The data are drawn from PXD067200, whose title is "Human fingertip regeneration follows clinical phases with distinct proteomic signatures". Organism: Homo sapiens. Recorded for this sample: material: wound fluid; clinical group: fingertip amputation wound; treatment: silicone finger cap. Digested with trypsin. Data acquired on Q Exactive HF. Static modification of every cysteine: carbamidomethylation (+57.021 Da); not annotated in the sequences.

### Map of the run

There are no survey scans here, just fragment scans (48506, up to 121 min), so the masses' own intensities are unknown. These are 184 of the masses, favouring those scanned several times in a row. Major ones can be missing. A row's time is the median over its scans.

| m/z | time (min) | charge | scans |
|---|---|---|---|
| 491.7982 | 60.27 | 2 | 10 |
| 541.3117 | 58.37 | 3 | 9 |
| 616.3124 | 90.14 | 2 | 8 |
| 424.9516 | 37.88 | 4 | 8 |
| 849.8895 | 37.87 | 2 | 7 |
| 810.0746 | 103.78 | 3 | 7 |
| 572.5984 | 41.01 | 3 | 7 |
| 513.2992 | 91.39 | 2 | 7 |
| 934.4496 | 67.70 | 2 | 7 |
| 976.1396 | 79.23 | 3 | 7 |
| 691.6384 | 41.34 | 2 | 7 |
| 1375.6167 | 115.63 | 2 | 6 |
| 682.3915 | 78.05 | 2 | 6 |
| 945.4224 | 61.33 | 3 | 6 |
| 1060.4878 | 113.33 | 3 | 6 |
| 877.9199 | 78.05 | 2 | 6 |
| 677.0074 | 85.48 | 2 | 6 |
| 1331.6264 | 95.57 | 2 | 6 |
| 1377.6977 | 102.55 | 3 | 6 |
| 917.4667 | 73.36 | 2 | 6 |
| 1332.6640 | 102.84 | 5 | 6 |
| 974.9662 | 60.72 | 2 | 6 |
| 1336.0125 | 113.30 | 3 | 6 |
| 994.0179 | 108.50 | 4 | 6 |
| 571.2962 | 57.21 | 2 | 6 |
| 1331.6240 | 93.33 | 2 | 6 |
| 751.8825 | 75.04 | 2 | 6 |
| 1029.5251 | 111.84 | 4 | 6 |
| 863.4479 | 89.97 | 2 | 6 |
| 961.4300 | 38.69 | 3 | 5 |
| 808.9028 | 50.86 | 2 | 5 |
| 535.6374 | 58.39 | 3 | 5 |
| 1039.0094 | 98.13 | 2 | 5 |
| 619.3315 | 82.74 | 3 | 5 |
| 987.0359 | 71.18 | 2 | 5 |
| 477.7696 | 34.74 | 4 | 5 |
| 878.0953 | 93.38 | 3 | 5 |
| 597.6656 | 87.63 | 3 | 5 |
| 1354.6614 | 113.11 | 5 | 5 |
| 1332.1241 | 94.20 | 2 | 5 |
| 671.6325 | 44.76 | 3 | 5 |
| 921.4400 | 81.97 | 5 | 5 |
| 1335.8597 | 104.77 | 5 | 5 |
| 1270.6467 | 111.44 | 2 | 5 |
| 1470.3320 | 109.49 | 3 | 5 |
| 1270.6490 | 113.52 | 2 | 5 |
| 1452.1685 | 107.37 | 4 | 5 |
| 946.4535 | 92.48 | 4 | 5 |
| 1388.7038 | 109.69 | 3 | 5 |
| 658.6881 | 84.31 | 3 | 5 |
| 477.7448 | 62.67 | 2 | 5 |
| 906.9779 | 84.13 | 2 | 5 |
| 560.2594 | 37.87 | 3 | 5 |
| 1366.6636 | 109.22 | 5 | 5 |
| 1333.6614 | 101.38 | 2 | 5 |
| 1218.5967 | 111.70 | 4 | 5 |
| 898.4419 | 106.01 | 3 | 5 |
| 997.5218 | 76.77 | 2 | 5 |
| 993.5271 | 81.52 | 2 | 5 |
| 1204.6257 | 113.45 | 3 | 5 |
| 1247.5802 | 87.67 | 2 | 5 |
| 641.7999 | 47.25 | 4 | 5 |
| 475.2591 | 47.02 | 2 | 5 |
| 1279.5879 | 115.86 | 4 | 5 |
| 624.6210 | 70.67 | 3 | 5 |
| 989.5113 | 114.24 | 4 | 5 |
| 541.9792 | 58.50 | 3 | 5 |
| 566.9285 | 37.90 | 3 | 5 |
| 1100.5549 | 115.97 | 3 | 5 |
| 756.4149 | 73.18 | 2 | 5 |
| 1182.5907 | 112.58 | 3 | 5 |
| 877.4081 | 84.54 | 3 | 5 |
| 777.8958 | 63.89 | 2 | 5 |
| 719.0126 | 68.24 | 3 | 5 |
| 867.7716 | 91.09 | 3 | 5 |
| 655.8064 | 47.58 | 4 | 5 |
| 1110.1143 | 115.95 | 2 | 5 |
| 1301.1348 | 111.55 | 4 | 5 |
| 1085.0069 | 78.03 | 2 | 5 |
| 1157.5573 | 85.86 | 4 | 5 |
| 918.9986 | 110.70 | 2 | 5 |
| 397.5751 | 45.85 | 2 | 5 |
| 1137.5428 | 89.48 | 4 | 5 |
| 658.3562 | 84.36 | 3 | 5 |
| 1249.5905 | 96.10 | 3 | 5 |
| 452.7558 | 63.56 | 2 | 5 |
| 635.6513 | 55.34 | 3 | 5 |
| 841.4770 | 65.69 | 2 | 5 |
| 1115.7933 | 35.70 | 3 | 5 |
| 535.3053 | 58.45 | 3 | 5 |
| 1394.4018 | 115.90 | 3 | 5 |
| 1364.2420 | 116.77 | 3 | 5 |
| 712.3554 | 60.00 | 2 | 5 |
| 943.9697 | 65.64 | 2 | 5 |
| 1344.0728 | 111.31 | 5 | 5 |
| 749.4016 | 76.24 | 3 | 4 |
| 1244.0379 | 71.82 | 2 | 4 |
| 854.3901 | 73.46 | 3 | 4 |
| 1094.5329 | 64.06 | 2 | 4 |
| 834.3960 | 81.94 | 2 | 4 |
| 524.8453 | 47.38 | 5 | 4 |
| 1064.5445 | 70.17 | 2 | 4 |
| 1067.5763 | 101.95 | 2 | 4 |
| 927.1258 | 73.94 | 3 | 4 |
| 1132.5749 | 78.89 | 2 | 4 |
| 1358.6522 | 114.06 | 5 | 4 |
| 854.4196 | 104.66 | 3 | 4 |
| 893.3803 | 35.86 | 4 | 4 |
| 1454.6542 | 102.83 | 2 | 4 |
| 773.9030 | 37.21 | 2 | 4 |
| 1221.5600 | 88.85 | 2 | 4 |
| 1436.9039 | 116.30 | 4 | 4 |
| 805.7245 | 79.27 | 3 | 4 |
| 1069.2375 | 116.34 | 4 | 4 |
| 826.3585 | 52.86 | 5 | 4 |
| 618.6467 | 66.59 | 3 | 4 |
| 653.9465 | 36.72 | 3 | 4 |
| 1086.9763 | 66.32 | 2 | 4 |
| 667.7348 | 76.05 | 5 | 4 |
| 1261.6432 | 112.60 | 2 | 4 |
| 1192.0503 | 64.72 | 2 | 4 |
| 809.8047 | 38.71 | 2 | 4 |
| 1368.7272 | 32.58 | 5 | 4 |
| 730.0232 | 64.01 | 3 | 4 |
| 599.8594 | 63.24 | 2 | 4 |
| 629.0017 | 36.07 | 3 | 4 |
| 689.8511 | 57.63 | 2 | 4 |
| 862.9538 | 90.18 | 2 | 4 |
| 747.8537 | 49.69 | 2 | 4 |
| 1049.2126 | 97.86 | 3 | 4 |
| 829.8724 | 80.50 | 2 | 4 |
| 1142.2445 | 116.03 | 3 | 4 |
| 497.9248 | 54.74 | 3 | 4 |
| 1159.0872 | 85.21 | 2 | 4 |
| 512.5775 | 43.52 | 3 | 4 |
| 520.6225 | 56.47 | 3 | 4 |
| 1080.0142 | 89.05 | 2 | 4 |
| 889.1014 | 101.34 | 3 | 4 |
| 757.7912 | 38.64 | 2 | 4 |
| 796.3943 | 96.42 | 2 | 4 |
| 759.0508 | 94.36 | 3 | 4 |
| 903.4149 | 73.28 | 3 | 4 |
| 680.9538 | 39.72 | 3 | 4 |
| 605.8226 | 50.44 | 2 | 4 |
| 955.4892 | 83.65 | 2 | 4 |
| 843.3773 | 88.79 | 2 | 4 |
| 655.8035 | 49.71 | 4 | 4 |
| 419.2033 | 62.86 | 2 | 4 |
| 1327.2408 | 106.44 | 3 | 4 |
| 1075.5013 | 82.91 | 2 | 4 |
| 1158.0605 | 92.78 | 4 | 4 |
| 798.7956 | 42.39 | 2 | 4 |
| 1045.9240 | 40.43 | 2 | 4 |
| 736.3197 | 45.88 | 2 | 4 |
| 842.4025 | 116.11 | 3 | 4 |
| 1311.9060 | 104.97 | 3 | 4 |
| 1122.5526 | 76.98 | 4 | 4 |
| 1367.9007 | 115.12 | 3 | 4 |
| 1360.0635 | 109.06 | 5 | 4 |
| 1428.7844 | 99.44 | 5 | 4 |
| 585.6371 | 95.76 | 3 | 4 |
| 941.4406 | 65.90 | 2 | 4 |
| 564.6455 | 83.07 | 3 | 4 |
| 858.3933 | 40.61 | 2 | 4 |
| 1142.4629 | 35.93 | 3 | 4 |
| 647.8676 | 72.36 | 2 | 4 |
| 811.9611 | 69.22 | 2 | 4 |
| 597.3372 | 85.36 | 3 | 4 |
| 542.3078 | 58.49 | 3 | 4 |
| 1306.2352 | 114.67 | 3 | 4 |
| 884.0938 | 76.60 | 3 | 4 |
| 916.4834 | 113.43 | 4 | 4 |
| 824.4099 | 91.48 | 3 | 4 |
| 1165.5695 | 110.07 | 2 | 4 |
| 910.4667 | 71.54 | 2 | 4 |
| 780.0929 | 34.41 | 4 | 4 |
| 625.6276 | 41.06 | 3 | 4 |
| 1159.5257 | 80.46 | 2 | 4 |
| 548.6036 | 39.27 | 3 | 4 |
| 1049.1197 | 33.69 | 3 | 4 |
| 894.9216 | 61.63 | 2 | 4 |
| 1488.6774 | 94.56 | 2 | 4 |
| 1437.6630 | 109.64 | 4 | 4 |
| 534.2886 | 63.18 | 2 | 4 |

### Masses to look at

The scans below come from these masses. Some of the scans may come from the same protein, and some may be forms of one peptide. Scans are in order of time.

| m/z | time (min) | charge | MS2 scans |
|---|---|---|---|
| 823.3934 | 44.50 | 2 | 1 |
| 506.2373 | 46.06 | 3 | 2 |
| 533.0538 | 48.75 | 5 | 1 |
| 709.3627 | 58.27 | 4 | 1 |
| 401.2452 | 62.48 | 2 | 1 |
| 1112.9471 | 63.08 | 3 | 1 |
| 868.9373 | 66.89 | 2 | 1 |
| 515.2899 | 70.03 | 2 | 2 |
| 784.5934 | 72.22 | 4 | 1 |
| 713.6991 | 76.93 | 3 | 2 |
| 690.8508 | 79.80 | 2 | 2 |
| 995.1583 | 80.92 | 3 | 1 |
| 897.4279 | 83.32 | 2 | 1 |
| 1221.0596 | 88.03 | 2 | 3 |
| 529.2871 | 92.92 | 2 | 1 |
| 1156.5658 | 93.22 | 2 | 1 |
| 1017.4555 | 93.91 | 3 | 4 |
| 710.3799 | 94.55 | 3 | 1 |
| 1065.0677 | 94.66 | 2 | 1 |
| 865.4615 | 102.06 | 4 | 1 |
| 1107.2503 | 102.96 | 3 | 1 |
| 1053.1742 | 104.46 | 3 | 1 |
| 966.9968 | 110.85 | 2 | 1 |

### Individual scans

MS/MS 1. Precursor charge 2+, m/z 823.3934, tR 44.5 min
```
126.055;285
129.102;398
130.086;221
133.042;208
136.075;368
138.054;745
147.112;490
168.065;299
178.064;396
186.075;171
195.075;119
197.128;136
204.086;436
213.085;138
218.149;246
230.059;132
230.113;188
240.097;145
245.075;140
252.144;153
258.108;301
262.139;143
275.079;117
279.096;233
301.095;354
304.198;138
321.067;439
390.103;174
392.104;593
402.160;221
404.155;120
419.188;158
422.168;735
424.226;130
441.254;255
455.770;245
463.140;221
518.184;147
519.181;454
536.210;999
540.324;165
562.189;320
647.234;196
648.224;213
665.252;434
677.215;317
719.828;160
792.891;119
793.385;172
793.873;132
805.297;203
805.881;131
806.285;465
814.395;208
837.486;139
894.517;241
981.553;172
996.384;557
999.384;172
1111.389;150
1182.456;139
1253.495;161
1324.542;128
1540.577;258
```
Likeliest peptide: QEYDESGPSIVHR(cit)K
ID confidence: 90%
Lower-ranked matches: none
Marked peaks:
- 129.102: y1-H2O
- 130.086: y1-NH3
- 136.075: Imm-Y
- 147.112: y1
- 230.113: a2
- 240.097: b2-H2O
- 258.108: b2
- 304.198: y2
- 424.226: y3-NH3
- 441.254: y3
- 518.184: b4-H2O
- 519.181: b4-NH3
- 540.324: y4
- 647.234: b5-H2O
- 648.224: b5-NH3
- 665.252: b5
- 814.395: precursor-H2O++
- 837.486: y7
- 894.517: y8
- 981.553: y9

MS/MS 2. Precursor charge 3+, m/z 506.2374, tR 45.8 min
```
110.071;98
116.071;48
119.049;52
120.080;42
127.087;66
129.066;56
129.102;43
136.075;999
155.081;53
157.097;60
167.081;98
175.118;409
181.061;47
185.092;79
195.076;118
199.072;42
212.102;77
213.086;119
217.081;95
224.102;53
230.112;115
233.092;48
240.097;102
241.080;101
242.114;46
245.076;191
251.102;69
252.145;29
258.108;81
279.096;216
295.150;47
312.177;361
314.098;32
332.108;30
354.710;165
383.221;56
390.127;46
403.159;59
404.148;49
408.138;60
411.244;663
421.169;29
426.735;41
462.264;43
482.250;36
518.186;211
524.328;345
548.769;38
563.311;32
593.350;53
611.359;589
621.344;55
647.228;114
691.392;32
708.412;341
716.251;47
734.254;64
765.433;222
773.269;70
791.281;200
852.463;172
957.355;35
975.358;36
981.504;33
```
Relative to scan 1, this peptide measures about 129.08 Da lighter. Recurring here: that scan's b2. Moved by the same mass: that scan's y2 to 175.118 (y1 here), y3 to 312.177 (y2 here), y4 to 411.244 (y3 here), y7 to 708.412 (y6 here), y8 to 765.433 (y7 here).
Likeliest peptide: QEYDESGPSIVHR
ID confidence: 99%
Lower-ranked matches: none
Marked peaks:
- 110.071: Imm-H
- 127.087: int(GP-CO)
- 136.075: Imm-Y
- 155.081: int(GP)
- 157.097: int(PS-CO)
- 167.081: int(PS-H2O)
- 175.118: y1
- 185.092: int(PS)
- 199.072: int(ES-H2O)
- 217.081: int(ES)
- 224.102: int(SGP-H2O)
- 230.112: a2
- 240.097: b2-H2O
- 241.080: b2-NH3
- 242.114: int(SGP)
- 245.076: int(DE)
- 251.102: int(YD-CO)
- 258.108: b2
- 279.096: int(YD)
- 295.150: y2-NH3
- 312.177: y2
- 314.098: int(DES-H2O)
- 332.108: int(DES)
- 354.710: y6++
- 383.221: y7++
- 390.127: int(EYD-H2O)
- 403.159: b3-H2O
- 404.148: b3-NH3
- 408.138: int(EYD)
- 411.244: y3
- 421.169: b3
- 426.735: y8++
- 482.250: y9-H2O++
- 518.186: b4-H2O
- 524.328: y4
- 548.769: y10++
- 593.350: y5-H2O
- 611.359: y5
- 647.228: b5-H2O
- 708.412: y6
- 734.254: b6-H2O
- 765.433: y7
- 791.281: b7-H2O
- 852.463: y8
- 975.358: b9-H2O
- 981.504: y9

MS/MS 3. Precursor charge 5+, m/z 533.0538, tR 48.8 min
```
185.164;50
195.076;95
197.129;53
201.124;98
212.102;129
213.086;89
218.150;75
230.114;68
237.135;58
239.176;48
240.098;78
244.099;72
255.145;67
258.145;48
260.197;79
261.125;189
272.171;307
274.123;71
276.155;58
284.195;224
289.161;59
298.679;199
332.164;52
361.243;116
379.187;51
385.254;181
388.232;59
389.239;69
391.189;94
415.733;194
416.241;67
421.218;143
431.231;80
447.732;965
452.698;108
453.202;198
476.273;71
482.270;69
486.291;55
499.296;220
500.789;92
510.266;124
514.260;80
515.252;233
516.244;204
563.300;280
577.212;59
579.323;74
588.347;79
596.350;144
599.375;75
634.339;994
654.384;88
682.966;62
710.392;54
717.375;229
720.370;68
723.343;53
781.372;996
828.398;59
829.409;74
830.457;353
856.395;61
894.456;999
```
Likeliest peptide: SLGEQMGIKENDAACYIDSFK(ac)SR
ID confidence: 40%
Lower-ranked matches: other (60%)
Marked peaks:
- 201.124: b2
- 258.145: b3
- 391.189: y6++
- 447.732: y7++
- 515.252: b5
- 579.323: y4
- 781.372: y6
- 894.456: y7

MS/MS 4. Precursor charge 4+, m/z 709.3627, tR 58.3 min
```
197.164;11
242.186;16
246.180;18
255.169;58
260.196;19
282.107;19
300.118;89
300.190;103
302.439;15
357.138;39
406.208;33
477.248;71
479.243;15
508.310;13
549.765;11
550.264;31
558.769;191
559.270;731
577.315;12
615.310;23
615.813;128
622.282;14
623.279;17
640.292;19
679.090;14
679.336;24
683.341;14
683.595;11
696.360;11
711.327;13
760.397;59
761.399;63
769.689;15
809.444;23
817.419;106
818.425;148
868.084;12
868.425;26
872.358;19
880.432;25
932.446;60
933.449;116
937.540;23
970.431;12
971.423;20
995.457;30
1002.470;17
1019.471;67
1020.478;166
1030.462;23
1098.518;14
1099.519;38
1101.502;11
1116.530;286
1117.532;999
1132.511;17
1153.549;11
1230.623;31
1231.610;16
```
Likeliest peptide: no reliable match

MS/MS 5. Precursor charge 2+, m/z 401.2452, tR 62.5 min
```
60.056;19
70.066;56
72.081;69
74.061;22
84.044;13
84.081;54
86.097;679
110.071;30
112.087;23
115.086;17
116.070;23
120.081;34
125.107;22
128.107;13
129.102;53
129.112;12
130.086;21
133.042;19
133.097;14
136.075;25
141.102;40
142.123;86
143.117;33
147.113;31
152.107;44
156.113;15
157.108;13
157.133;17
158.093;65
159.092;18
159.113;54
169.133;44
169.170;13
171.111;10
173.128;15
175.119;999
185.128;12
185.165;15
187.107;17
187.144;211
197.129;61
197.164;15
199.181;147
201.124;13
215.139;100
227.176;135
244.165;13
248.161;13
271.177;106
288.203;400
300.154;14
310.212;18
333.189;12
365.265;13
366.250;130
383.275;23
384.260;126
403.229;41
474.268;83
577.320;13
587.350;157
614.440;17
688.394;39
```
Likeliest peptide: LTLADLR
ID confidence: 95%
Lower-ranked matches: none
Marked peaks:
- 74.061: Imm-T
- 86.097: Imm-L/I
- 112.087: Imm-R-NH3
- 129.112: Imm-R
- 157.108: y1-H2O
- 157.133: int(LA-CO)
- 158.093: y1-NH3
- 175.119: y1
- 185.128: int(LA)
- 187.144: a2
- 197.129: b2-H2O
- 215.139: b2
- 271.177: y2-NH3
- 288.203: y2
- 300.154: int(LAD)
- 310.212: b3-H2O
- 403.229: y3
- 474.268: y4
- 587.350: y5
- 688.394: y6

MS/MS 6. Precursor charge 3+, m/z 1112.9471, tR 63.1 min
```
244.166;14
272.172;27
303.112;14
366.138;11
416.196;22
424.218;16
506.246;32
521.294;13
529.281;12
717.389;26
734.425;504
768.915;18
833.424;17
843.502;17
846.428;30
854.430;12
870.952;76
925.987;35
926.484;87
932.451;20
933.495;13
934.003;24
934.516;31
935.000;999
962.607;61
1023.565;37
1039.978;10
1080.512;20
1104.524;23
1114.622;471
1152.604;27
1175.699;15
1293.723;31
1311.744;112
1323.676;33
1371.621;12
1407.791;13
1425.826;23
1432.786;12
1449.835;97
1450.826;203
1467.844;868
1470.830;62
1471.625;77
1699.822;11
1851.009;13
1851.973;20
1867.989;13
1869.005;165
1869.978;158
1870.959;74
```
Likeliest peptide: not identified

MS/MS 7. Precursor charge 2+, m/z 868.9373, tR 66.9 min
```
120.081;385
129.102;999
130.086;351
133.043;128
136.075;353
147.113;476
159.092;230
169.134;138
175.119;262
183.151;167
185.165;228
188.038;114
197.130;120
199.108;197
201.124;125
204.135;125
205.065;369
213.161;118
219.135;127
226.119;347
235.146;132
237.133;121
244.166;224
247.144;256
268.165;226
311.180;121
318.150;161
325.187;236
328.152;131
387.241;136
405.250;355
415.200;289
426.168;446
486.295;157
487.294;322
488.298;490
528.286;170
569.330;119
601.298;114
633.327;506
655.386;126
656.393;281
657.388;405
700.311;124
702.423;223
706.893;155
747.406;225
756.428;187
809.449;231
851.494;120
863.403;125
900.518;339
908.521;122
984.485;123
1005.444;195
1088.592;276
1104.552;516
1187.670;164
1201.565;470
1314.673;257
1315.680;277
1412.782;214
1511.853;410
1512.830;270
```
Likeliest peptide: KIYPTVNCQPLGM(ox)IS
ID confidence: 85%
Lower-ranked matches: other (15%)
Marked peaks:
- 133.043: Imm-C(cam)
- 136.075: Imm-Y
- 201.124: y2-H2O
- 219.135: y2
- 387.241: b3-H2O
- 405.250: b3
- 569.330: y6-CH4SO
- 601.298: b10++
- 633.327: y6
- 702.423: b6
- 1104.552: b9
- 1314.673: b11
- 1315.680: b11 M+1

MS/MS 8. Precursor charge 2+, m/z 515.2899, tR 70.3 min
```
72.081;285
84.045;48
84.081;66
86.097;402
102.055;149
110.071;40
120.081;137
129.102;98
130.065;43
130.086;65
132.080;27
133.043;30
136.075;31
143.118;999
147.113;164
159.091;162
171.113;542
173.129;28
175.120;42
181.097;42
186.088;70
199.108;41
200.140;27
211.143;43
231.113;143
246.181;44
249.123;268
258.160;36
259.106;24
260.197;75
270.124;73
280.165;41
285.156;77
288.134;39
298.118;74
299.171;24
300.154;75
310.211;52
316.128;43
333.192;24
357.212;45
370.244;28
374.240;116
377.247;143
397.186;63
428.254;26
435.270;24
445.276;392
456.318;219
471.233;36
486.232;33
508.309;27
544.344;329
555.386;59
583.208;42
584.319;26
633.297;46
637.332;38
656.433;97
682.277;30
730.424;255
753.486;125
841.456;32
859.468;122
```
Likeliest peptide: GLEWVANIK
ID confidence: 99%
Lower-ranked matches: none
Marked peaks:
- 72.081: Imm-V
- 84.045: Imm-E-H2O
- 84.081: Imm-K-NH3
- 86.097: Imm-L/I
- 102.055: Imm-E
- 129.102: y1-H2O
- 130.086: y1-NH3
- 143.118: a2
- 147.113: y1
- 159.091: Imm-W
- 171.113: b2
- 186.088: int(AN)
- 260.197: y2
- 285.156: int(VAN)
- 288.134: int(EW-CO)
- 298.118: int(EW-H2O)
- 299.171: int(ANI)
- 300.154: b3
- 316.128: int(EW)
- 357.212: y3-NH3
- 374.240: y3
- 428.254: y4-NH3
- 445.276: y4
- 471.233: int(WVAN)
- 486.232: b4
- 544.344: y5
- 730.424: y6
- 841.456: y7-H2O
- 859.468: y7

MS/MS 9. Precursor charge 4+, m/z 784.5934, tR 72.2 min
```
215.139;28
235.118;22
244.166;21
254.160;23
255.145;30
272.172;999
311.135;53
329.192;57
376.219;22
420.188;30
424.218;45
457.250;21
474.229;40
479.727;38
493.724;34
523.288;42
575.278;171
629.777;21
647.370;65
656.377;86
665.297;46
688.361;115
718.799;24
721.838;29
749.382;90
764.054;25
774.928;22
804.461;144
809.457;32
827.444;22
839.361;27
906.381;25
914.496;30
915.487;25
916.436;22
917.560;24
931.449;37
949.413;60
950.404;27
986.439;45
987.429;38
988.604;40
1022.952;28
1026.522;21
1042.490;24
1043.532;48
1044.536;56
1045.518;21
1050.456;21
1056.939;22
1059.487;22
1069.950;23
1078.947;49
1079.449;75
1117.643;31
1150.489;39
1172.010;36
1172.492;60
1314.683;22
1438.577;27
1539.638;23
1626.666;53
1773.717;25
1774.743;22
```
Likeliest peptide: LDTRPFCSGRGNFSTEGCGCVCEPGWK as its M+1 isotope
ID confidence: 50%
Lower-ranked matches: other (50%)
Marked peaks:
- 1050.456: b19++
- 1079.449: y19++
- 1438.577: y12
- 1539.638: y13
- 1626.666: y14
- 1773.717: y15

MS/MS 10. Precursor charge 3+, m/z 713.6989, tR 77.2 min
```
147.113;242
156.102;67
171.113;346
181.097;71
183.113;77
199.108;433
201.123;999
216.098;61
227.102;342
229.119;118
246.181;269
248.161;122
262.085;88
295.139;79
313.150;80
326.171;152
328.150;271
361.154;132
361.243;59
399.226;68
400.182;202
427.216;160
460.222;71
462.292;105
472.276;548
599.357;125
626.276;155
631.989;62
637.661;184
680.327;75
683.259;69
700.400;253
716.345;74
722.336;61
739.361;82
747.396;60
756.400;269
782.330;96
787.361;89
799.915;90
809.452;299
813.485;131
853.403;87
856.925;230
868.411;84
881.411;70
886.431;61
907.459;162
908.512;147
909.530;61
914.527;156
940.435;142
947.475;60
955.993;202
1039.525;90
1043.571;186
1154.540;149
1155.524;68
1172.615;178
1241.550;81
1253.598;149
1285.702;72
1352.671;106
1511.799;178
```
Likeliest peptide: DIPTNSPELEETLTHTITK
ID confidence: 99%
Lower-ranked matches: none
Marked peaks:
- 147.113: y1
- 201.123: a2
- 216.098: int(TN)
- 227.102: int(PE)
- 229.119: b2
- 248.161: y2
- 295.139: int(PTN-H2O)
- 313.150: int(PTN)
- 326.171: b3
- 361.243: y3
- 399.226: a4
- 400.182: int(PTNS)
- 427.216: b4
- 462.292: y4
- 599.357: y5
- 626.276: int(PTNSPE)
- 637.661: y17+++
- 700.400: y6
- 747.396: y13-H2O++
- 756.400: y13++
- 799.915: y14++
- 813.485: y7
- 856.925: y15++
- 881.411: b16-NH3++
- 907.459: y16++
- 914.527: y8
- 947.475: y17-NH3++
- 955.993: y17++
- 1043.571: y9
- 1172.615: y10
- 1285.702: y11
- 1511.799: y13
Apparently also in the isolation window: TPEVTCVVVDVSHEDPEVK, 3+, precursor 713.68. Ions: b2 199.108, y2 246.181, b3 328.150, y4 472.276, y6 716.345, b7 787.361, y7 853.403, b8 886.431, y8 940.435, y11 1253.598, y12 1352.671

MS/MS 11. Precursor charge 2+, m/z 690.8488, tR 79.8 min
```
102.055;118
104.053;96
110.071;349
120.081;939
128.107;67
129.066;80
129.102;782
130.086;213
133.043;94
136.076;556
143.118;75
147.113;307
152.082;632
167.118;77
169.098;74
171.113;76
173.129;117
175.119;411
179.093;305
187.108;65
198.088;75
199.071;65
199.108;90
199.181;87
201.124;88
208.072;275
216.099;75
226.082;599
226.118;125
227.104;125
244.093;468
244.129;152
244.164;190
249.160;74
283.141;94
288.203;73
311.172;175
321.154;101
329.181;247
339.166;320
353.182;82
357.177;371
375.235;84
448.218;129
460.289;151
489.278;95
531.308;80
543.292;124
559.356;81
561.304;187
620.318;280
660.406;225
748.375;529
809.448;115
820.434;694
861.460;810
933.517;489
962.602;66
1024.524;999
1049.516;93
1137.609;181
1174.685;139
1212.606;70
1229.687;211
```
Likeliest peptide: (ac)-NSLYLQMNSLR
ID confidence: 85%
Lower-ranked matches: other (15%)
Marked peaks:
- 104.053: Imm-M
- 129.066: a1
- 136.076: Imm-Y
- 173.129: int(SL-CO)
- 175.119: y1
- 201.124: int(SL)
- 216.099: a2
- 226.082: b2-H2O
- 244.093: b2
- 288.203: y2
- 329.181: a3
- 339.166: b3-H2O
- 357.177: b3
- 375.235: y3
- 489.278: y4
- 620.318: y5
- 748.375: y6
- 861.460: y7
- 1024.524: y8
- 1137.609: y9

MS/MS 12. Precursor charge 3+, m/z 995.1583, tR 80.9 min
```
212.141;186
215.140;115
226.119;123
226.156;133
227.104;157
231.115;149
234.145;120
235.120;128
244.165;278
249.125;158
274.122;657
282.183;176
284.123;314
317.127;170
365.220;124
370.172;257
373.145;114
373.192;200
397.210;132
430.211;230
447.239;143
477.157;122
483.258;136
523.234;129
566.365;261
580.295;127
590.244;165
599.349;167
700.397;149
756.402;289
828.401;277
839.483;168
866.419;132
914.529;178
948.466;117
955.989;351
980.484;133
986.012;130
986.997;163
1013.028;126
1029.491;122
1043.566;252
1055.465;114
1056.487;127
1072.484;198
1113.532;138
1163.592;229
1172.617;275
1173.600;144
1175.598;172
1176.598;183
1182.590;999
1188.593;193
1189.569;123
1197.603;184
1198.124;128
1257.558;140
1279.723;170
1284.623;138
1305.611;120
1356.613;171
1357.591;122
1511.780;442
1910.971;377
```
Likeliest peptide: ICVGCPRDIPTNSPELEETLTHTITK as its M+2 isotope
ID confidence: 90%
Lower-ranked matches: none
Marked peaks:
- 274.122: b2
- 317.127: int(CVG)
- 373.192: b3
- 430.211: b4
- 477.157: int(CVGC)
- 590.244: b5
- 599.349: y5
- 700.397: y6
- 756.402: y13++
- 914.529: y8
- 955.989: y17++
- 1043.566: y9
- 1172.617: y10
- 1511.780: y13
- 1910.971: y17

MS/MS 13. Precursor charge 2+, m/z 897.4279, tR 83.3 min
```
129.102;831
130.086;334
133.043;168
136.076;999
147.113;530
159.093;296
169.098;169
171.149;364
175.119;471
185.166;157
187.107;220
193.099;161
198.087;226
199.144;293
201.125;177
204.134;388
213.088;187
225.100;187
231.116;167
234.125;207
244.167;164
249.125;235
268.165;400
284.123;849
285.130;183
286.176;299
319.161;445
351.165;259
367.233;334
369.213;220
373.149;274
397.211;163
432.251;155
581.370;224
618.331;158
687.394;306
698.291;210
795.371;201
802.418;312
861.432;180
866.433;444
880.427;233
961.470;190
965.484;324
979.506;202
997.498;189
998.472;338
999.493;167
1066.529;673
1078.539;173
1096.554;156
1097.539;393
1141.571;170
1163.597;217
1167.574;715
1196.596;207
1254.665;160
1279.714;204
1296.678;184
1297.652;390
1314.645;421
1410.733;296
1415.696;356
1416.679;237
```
Likeliest peptide: no peptide assigned

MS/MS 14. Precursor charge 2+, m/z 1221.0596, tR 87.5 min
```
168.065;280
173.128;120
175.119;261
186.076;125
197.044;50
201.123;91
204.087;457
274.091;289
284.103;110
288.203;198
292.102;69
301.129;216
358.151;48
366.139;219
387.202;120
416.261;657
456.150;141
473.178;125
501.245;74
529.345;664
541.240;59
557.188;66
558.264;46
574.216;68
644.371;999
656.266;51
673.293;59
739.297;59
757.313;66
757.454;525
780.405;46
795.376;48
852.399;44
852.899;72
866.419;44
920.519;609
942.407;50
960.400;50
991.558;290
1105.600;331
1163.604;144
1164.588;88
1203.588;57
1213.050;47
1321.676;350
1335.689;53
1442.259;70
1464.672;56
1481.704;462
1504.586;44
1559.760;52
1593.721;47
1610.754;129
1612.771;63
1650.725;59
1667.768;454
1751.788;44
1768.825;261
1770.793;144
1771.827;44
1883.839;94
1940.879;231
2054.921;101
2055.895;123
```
Likeliest peptide: SLWNGDTGECTDNAYIDIQLR
ID confidence: 99%
Lower-ranked matches: none
Marked peaks:
- 173.128: a2
- 175.119: y1
- 201.123: b2
- 288.203: y2
- 301.129: int(WN)
- 358.151: int(WNG)
- 387.202: b3
- 416.261: y3
- 473.178: int(WNGD)
- 501.245: b4
- 529.345: y4
- 541.240: b5-NH3
- 558.264: b5
- 644.371: y5
- 656.266: b6-NH3
- 673.293: b6
- 757.313: b7-NH3
- 757.454: y6
- 920.519: y7
- 960.400: b9
- 991.558: y8
- 1105.600: y9
- 1321.676: y11
- 1464.672: y12-NH3
- 1481.704: y12
- 1593.721: y13-NH3
- 1610.754: y13
- 1667.768: y14
- 1751.788: y15-NH3
- 1768.825: y15
- 1883.839: y16
- 1940.879: y17
- 2054.921: y18

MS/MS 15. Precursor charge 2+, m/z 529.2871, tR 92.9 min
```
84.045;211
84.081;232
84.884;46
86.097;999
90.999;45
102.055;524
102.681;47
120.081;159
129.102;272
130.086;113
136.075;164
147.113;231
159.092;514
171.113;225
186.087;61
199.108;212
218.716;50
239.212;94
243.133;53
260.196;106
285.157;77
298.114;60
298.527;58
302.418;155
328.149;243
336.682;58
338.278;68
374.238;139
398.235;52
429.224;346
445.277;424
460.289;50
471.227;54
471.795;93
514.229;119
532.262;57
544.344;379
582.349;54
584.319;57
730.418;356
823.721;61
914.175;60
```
Against scan 8, this peptide measures about 27.99 Da heavier. The peaks in common include scan 8's y1, y2, y3, y4, y5 and y6. Shifted by that mass: scan 8's b2 to 199.108, b3 to 328.149, b4 to 514.229.
Likeliest peptide: (fo)-GLEWVANIK
ID confidence: 85%
Lower-ranked matches: other (15%)
Marked peaks:
- 84.045: Imm-E-H2O
- 84.081: Imm-K-NH3
- 86.097: Imm-L/I
- 102.055: Imm-E
- 129.102: y1-H2O
- 130.086: y1-NH3
- 147.113: y1
- 159.092: Imm-W
- 171.113: a2
- 186.087: int(AN)
- 199.108: b2
- 243.133: int(LE)
- 260.196: y2
- 285.157: int(VAN)
- 328.149: b3
- 374.238: y3
- 445.277: y4
- 514.229: b4
- 544.344: y5
- 730.418: y6

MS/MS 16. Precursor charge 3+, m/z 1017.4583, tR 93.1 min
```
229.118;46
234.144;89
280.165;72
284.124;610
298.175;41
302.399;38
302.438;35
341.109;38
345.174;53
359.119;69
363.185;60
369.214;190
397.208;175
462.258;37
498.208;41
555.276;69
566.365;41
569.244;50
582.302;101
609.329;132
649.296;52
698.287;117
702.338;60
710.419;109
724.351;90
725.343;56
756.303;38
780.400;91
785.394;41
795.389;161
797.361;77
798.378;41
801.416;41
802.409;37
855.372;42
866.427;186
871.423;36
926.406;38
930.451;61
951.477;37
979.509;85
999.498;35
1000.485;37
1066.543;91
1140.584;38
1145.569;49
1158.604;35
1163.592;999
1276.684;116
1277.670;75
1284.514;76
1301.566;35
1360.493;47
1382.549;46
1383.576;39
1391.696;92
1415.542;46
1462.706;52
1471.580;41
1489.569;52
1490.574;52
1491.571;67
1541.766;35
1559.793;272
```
Likeliest peptide: EGGTHQQLM(ox)EKKGCYWAMVQAPADAPE as its M+2 isotope
ID confidence: 20%
Lower-ranked matches: EGGTHQQLMEKKGCYWAM(ox)VQAPADAPE as its M+2 isotope (15%); EGGTHQQLM(ox)EKKGCYWAMVQ(deam)APADAPE as its M+1 isotope (5%); other (60%)
Marked peaks (top candidate):
- 798.378: y8

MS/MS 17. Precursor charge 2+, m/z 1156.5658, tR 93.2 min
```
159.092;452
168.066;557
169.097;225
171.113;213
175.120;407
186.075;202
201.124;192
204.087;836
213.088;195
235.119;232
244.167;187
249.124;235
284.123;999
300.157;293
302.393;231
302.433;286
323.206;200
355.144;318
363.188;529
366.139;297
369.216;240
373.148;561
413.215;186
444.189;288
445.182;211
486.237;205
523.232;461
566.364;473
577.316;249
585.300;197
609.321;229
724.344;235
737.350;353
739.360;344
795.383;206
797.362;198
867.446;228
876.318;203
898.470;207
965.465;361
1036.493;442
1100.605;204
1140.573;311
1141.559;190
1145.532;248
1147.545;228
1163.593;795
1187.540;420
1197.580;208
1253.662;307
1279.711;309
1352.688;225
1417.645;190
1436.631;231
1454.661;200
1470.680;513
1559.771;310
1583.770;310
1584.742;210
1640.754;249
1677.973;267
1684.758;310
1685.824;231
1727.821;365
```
Likeliest peptide: GLEWVSGISWNSGSIGYADSVK
ID confidence: 90%
Lower-ranked matches: none
Marked peaks:
- 159.092: Imm-W
- 171.113: b2
- 300.157: b3
- 486.237: b4
- 585.300: b5
- 739.360: y7
- 1147.545: precursor-H2O++
- 1197.580: y12
- 1470.680: y14
- 1583.770: y15
- 1727.821: y17

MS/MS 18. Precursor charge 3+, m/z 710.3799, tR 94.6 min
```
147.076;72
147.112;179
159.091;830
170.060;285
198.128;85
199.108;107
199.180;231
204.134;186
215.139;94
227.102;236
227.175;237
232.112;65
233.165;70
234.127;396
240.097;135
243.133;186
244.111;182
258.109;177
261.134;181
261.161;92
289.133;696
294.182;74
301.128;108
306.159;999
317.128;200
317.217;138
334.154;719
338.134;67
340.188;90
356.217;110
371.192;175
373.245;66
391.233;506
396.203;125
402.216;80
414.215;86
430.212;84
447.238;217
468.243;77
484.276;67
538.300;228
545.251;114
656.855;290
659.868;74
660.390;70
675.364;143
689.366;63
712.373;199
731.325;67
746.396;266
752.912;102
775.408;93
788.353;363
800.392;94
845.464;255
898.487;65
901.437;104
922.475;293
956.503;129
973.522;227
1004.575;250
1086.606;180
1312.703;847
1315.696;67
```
Likeliest peptide: WFLLEQPEIQVAHFPFK
ID confidence: 99%
Lower-ranked matches: none
Marked peaks:
- 147.112: y1
- 159.091: Imm-W
- 199.108: int(PE-CO)
- 199.180: int(LL-CO)
- 215.139: int(LE-CO)
- 227.102: int(PE)
- 227.175: int(LL)
- 233.165: int(FL-CO)
- 240.097: int(EQ-H2O)
- 243.133: int(LE)
- 258.109: int(EQ)
- 261.161: int(FL)
- 294.182: y2
- 306.159: a2
- 334.154: b2
- 340.188: int(PEI)
- 356.217: int(LLE)
- 371.192: int(LEQ)
- 391.233: y3
- 447.238: b3
- 468.243: int(LEQP)
- 484.276: int(LLEQ)
- 538.300: y4
- 656.855: y11++
- 675.364: y5
- 689.366: b5
- 712.373: y12-NH3++
- 746.396: y6
- 800.392: b6-NH3
- 845.464: y7
- 898.487: y15++
- 956.503: y8-NH3
- 973.522: y8
- 1086.606: y9
- 1312.703: y11

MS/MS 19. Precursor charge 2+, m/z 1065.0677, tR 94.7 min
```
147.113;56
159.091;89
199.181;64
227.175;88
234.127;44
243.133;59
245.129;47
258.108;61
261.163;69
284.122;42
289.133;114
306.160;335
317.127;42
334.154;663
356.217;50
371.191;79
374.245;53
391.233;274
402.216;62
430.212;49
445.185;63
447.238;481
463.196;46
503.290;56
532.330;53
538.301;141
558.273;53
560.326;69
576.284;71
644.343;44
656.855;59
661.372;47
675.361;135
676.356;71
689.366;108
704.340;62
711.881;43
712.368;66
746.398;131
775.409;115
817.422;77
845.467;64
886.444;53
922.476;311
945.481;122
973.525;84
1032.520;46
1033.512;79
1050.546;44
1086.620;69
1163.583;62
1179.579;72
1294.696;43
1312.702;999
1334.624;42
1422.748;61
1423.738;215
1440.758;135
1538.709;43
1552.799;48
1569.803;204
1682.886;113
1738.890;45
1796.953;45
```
Same neutral mass as scan 18, in a different charge state and at about the same time. The peaks in common include that scan's y3, y4, y5, y6, y7, y8, y11 and y11++.
Likeliest peptide: WFLLEQPEIQVAHFPFK
ID confidence: 99%
Lower-ranked matches: none
Marked peaks:
- 147.113: y1
- 159.091: Imm-W
- 199.181: int(LL-CO)
- 227.175: int(LL)
- 243.133: int(LE)
- 245.129: int(FP)
- 258.108: int(EQ)
- 306.160: a2
- 334.154: b2
- 356.217: int(LLE)
- 371.191: int(LEQ)
- 374.245: int(FLL)
- 391.233: y3
- 447.238: b3
- 532.330: a4
- 538.301: y4
- 560.326: b4
- 656.855: y11++
- 661.372: a5
- 675.361: y5
- 689.366: b5
- 711.881: y12-H2O++
- 712.368: y12-NH3++
- 746.398: y6
- 817.422: b6
- 845.467: y7
- 973.525: y8
- 1294.696: y11-H2O
- 1312.702: y11
- 1422.748: y12-H2O
- 1423.738: y12-NH3
- 1440.758: y12
- 1569.803: y13
- 1682.886: y14
- 1738.890: b14

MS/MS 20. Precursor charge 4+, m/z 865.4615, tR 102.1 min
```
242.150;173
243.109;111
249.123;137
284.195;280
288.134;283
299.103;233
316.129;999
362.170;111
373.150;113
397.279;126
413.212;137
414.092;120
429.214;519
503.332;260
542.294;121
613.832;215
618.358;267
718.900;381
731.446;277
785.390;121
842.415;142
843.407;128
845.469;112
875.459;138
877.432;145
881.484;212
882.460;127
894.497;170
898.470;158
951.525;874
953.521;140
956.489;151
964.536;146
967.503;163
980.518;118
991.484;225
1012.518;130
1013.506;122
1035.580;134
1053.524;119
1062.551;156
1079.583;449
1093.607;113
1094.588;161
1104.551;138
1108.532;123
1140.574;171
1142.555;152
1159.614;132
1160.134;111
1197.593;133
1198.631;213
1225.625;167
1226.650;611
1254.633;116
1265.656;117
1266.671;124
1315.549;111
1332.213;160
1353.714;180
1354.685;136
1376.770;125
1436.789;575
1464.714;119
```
Likeliest peptide: WELLQQMNVGTRPINLEPIFQGYIDSLKR
ID confidence: 90%
Lower-ranked matches: none
Marked peaks:
- 242.150: int(LQ)
- 288.134: a2
- 316.129: b2
- 429.214: b3
- 503.332: y4
- 542.294: b4
- 613.832: y10++
- 618.358: y5
- 718.900: y12++
- 731.446: y6
- 882.460: b15-NH3++
- 894.497: y7
- 951.525: y8
- 953.521: y16++
- 1062.551: y9-NH3
- 1079.583: y9
- 1142.555: b9
- 1226.650: y10
- 1254.633: b21++
- 1436.789: y12

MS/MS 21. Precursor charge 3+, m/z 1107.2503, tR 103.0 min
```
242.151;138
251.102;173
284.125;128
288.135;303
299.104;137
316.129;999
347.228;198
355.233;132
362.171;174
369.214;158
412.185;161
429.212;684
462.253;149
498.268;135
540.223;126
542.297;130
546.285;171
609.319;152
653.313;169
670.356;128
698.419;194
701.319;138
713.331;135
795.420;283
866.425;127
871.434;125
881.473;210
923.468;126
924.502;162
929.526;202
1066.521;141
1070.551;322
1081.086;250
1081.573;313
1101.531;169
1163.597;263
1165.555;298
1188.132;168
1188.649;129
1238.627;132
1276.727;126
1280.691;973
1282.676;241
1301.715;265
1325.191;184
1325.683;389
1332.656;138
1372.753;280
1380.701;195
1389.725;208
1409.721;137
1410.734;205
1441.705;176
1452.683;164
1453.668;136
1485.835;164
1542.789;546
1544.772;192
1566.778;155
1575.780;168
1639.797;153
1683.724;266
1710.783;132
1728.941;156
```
Likeliest peptide: WELLQQM(ox)N(deam)VGTRPINLEPIFQGYIDSLK
ID confidence: 35%
Lower-ranked matches: WELLQQM(ox)NVGTRPIN(deam)LEPIFQGYIDSLK (25%); WELLQQM(ox)NVGTRPINLEPIFQGYIDSLK as its M+1 isotope (25%); other (15%)
Marked peaks (top candidate):
- 242.151: int(LQ)
- 288.135: a2
- 316.129: b2
- 347.228: y3
- 355.233: int(LLQ)
- 429.212: b3
- 462.253: y4
- 542.297: b4
- 670.356: b5
- 795.420: y7
- 923.468: y8
- 1070.551: y9
- 1081.086: y19++
- 1188.132: y21++
- 1280.691: y11
- 1325.683: y23++
- 1380.701: y24-H2O++
- 1389.725: y24++
- 1409.721: y12
- 1410.734: y12 M+1

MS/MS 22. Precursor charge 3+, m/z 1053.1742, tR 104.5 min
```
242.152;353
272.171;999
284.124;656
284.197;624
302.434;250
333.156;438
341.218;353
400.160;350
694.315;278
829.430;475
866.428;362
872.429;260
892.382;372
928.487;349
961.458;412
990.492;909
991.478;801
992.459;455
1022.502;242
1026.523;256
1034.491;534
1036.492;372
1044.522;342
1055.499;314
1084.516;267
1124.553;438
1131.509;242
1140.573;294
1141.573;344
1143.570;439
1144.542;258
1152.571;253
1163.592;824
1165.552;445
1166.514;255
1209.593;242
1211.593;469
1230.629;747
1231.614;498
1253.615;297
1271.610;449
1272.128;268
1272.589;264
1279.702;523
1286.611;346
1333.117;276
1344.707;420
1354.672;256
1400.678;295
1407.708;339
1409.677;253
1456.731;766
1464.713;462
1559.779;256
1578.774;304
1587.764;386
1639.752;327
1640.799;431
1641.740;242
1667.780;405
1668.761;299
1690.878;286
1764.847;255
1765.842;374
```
Likeliest peptide: DFHSEYIVSASNFTSQLSSQVEQFLHR as its M+1 isotope
ID confidence: 30%
Lower-ranked matches: DFHSEYIVSASNFTSQLSSQ(deam)VEQFLHR (10%); DFHSEYIVSASNFTSQ(deam)LSSQVEQFLHR (10%); other (50%)
Marked peaks (top candidate):
- 400.160: b3
- 829.430: y6
- 892.382: b7
- 928.487: y7
- 1124.553: y20-NH3++
- 1131.509: b10-H2O
- 1143.570: y9
- 1230.629: y10

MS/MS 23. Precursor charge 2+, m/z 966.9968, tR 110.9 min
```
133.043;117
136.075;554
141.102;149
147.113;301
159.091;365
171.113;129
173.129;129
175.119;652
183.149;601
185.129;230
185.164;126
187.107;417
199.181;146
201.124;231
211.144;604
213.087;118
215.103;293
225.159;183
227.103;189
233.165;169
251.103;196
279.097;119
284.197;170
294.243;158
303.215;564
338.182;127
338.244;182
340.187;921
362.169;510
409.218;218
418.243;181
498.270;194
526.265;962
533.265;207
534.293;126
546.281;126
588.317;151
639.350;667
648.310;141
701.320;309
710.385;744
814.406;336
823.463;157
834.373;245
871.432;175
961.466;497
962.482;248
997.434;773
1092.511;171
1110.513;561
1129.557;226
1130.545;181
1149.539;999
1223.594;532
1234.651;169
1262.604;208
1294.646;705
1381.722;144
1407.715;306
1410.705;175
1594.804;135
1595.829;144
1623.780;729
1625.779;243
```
Likeliest peptide: (+26)-ALEWLALIYWDDDKR
ID confidence: 90%
Lower-ranked matches: none
Marked peaks:
- 136.075: Imm-Y
- 159.091: Imm-W
- 175.119: y1
- 183.149: a2
- 185.129: int(LA)
- 211.144: b2
- 303.215: y2
- 340.187: b3
- 418.243: y3
- 498.270: a4
- 526.265: b4
- 533.265: y4
- 639.350: b5
- 710.385: b6
- 823.463: b7
- 834.373: y6
- 871.432: b14-NH3++
- 997.434: y7
- 1092.511: y8-H2O
- 1110.513: y8
- 1223.594: y9
- 1294.646: y10
- 1407.715: y11

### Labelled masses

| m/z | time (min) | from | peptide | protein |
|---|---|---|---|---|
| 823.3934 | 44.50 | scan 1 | QEYDESGPSIVHR(cit)K | ACTG1 (or a close relative) |
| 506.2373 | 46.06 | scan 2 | QEYDESGPSIVHR | ACTG1 (or a close relative) |
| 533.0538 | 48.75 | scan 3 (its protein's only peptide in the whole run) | SLGEQMGIKENDAACYIDSFK(ac)SR (only a guess) | POLQ, if the peptide is right (rests on one peptide) |
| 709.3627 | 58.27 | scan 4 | no label | - |
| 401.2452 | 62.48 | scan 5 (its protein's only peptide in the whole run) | LTLADLR | TTF2 (rests on one peptide) |
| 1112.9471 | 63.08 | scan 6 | no label | - |
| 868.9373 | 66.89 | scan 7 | KIYPTVNCQPLGM(ox)IS | KNG1 |
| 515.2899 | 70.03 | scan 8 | GLEWVANIK | IGHV3-7 |
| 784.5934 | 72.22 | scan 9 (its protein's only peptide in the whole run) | LDTRPFCSGRGNFSTEGCGCVCEPGWK as its M+1 isotope (uncertain) | TNC, if the peptide is right (rests on one peptide) |
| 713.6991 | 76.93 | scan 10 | DIPTNSPELEETLTHTITK | KNG1 |
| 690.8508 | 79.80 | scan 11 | (ac)-NSLYLQMNSLR | IGHV3-7 (or a close relative) |
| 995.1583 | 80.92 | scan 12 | ICVGCPRDIPTNSPELEETLTHTITK as its M+2 isotope | KNG1 |
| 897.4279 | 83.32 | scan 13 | no label | - |
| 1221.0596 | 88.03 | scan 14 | SLWNGDTGECTDNAYIDIQLR | KNG1 |
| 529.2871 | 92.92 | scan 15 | (fo)-GLEWVANIK | IGHV3-7 |
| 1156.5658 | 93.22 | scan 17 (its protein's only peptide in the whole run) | GLEWVSGISWNSGSIGYADSVK | IGHV3-9 (rests on one peptide) |
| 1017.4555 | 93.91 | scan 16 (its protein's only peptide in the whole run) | EGGTHQQLM(ox)EKKGCYWAMVQAPADAPE as its M+2 isotope (only a guess) | TAP1, if the peptide is right (rests on one peptide) |
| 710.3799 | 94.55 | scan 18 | WFLLEQPEIQVAHFPFK | SERPINF2 |
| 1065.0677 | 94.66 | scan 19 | WFLLEQPEIQVAHFPFK | SERPINF2 |
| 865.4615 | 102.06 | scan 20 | WELLQQMNVGTRPINLEPIFQGYIDSLKR | KRT2 (or a close relative) |
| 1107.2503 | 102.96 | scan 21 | WELLQQM(ox)N(deam)VGTRPINLEPIFQGYIDSLK (modification uncertain) | KRT2 (or a close relative) |
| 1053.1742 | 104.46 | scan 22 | DFHSEYIVSASNFTSQLSSQVEQFLHR as its M+1 isotope (only a guess) | APOB, if the peptide is right |
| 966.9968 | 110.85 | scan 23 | (+26)-ALEWLALIYWDDDKR | IGHV2-5 |

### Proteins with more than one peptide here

- Scans 1 and 2: 2 peptides of Actin, cytoplasmic 2 (ACTG1, P63261). These scans cover residues 360-373 of its 375 residues. Each could also come from a close relative.
- Scans 7, 10, 12 and 14: 4 peptides of Kininogen-1 (KNG1, P01042). These scans cover residues 220-240, 263-288 and 363-377 of its 644 residues.
- Scans 8, 11 and 15: 2 peptides of Immunoglobulin heavy variable 3-7 (IGHV3-7, P01780). These scans cover residues 63-71 and 96-106 of its 117 residues. 1 of the peptides could also come from a close relative.
- Scans 20 and 21: 2 peptides of Keratin, type II cytoskeletal 2 epidermal (KRT2, P35908). These scans cover residues 210-238 of its 639 residues.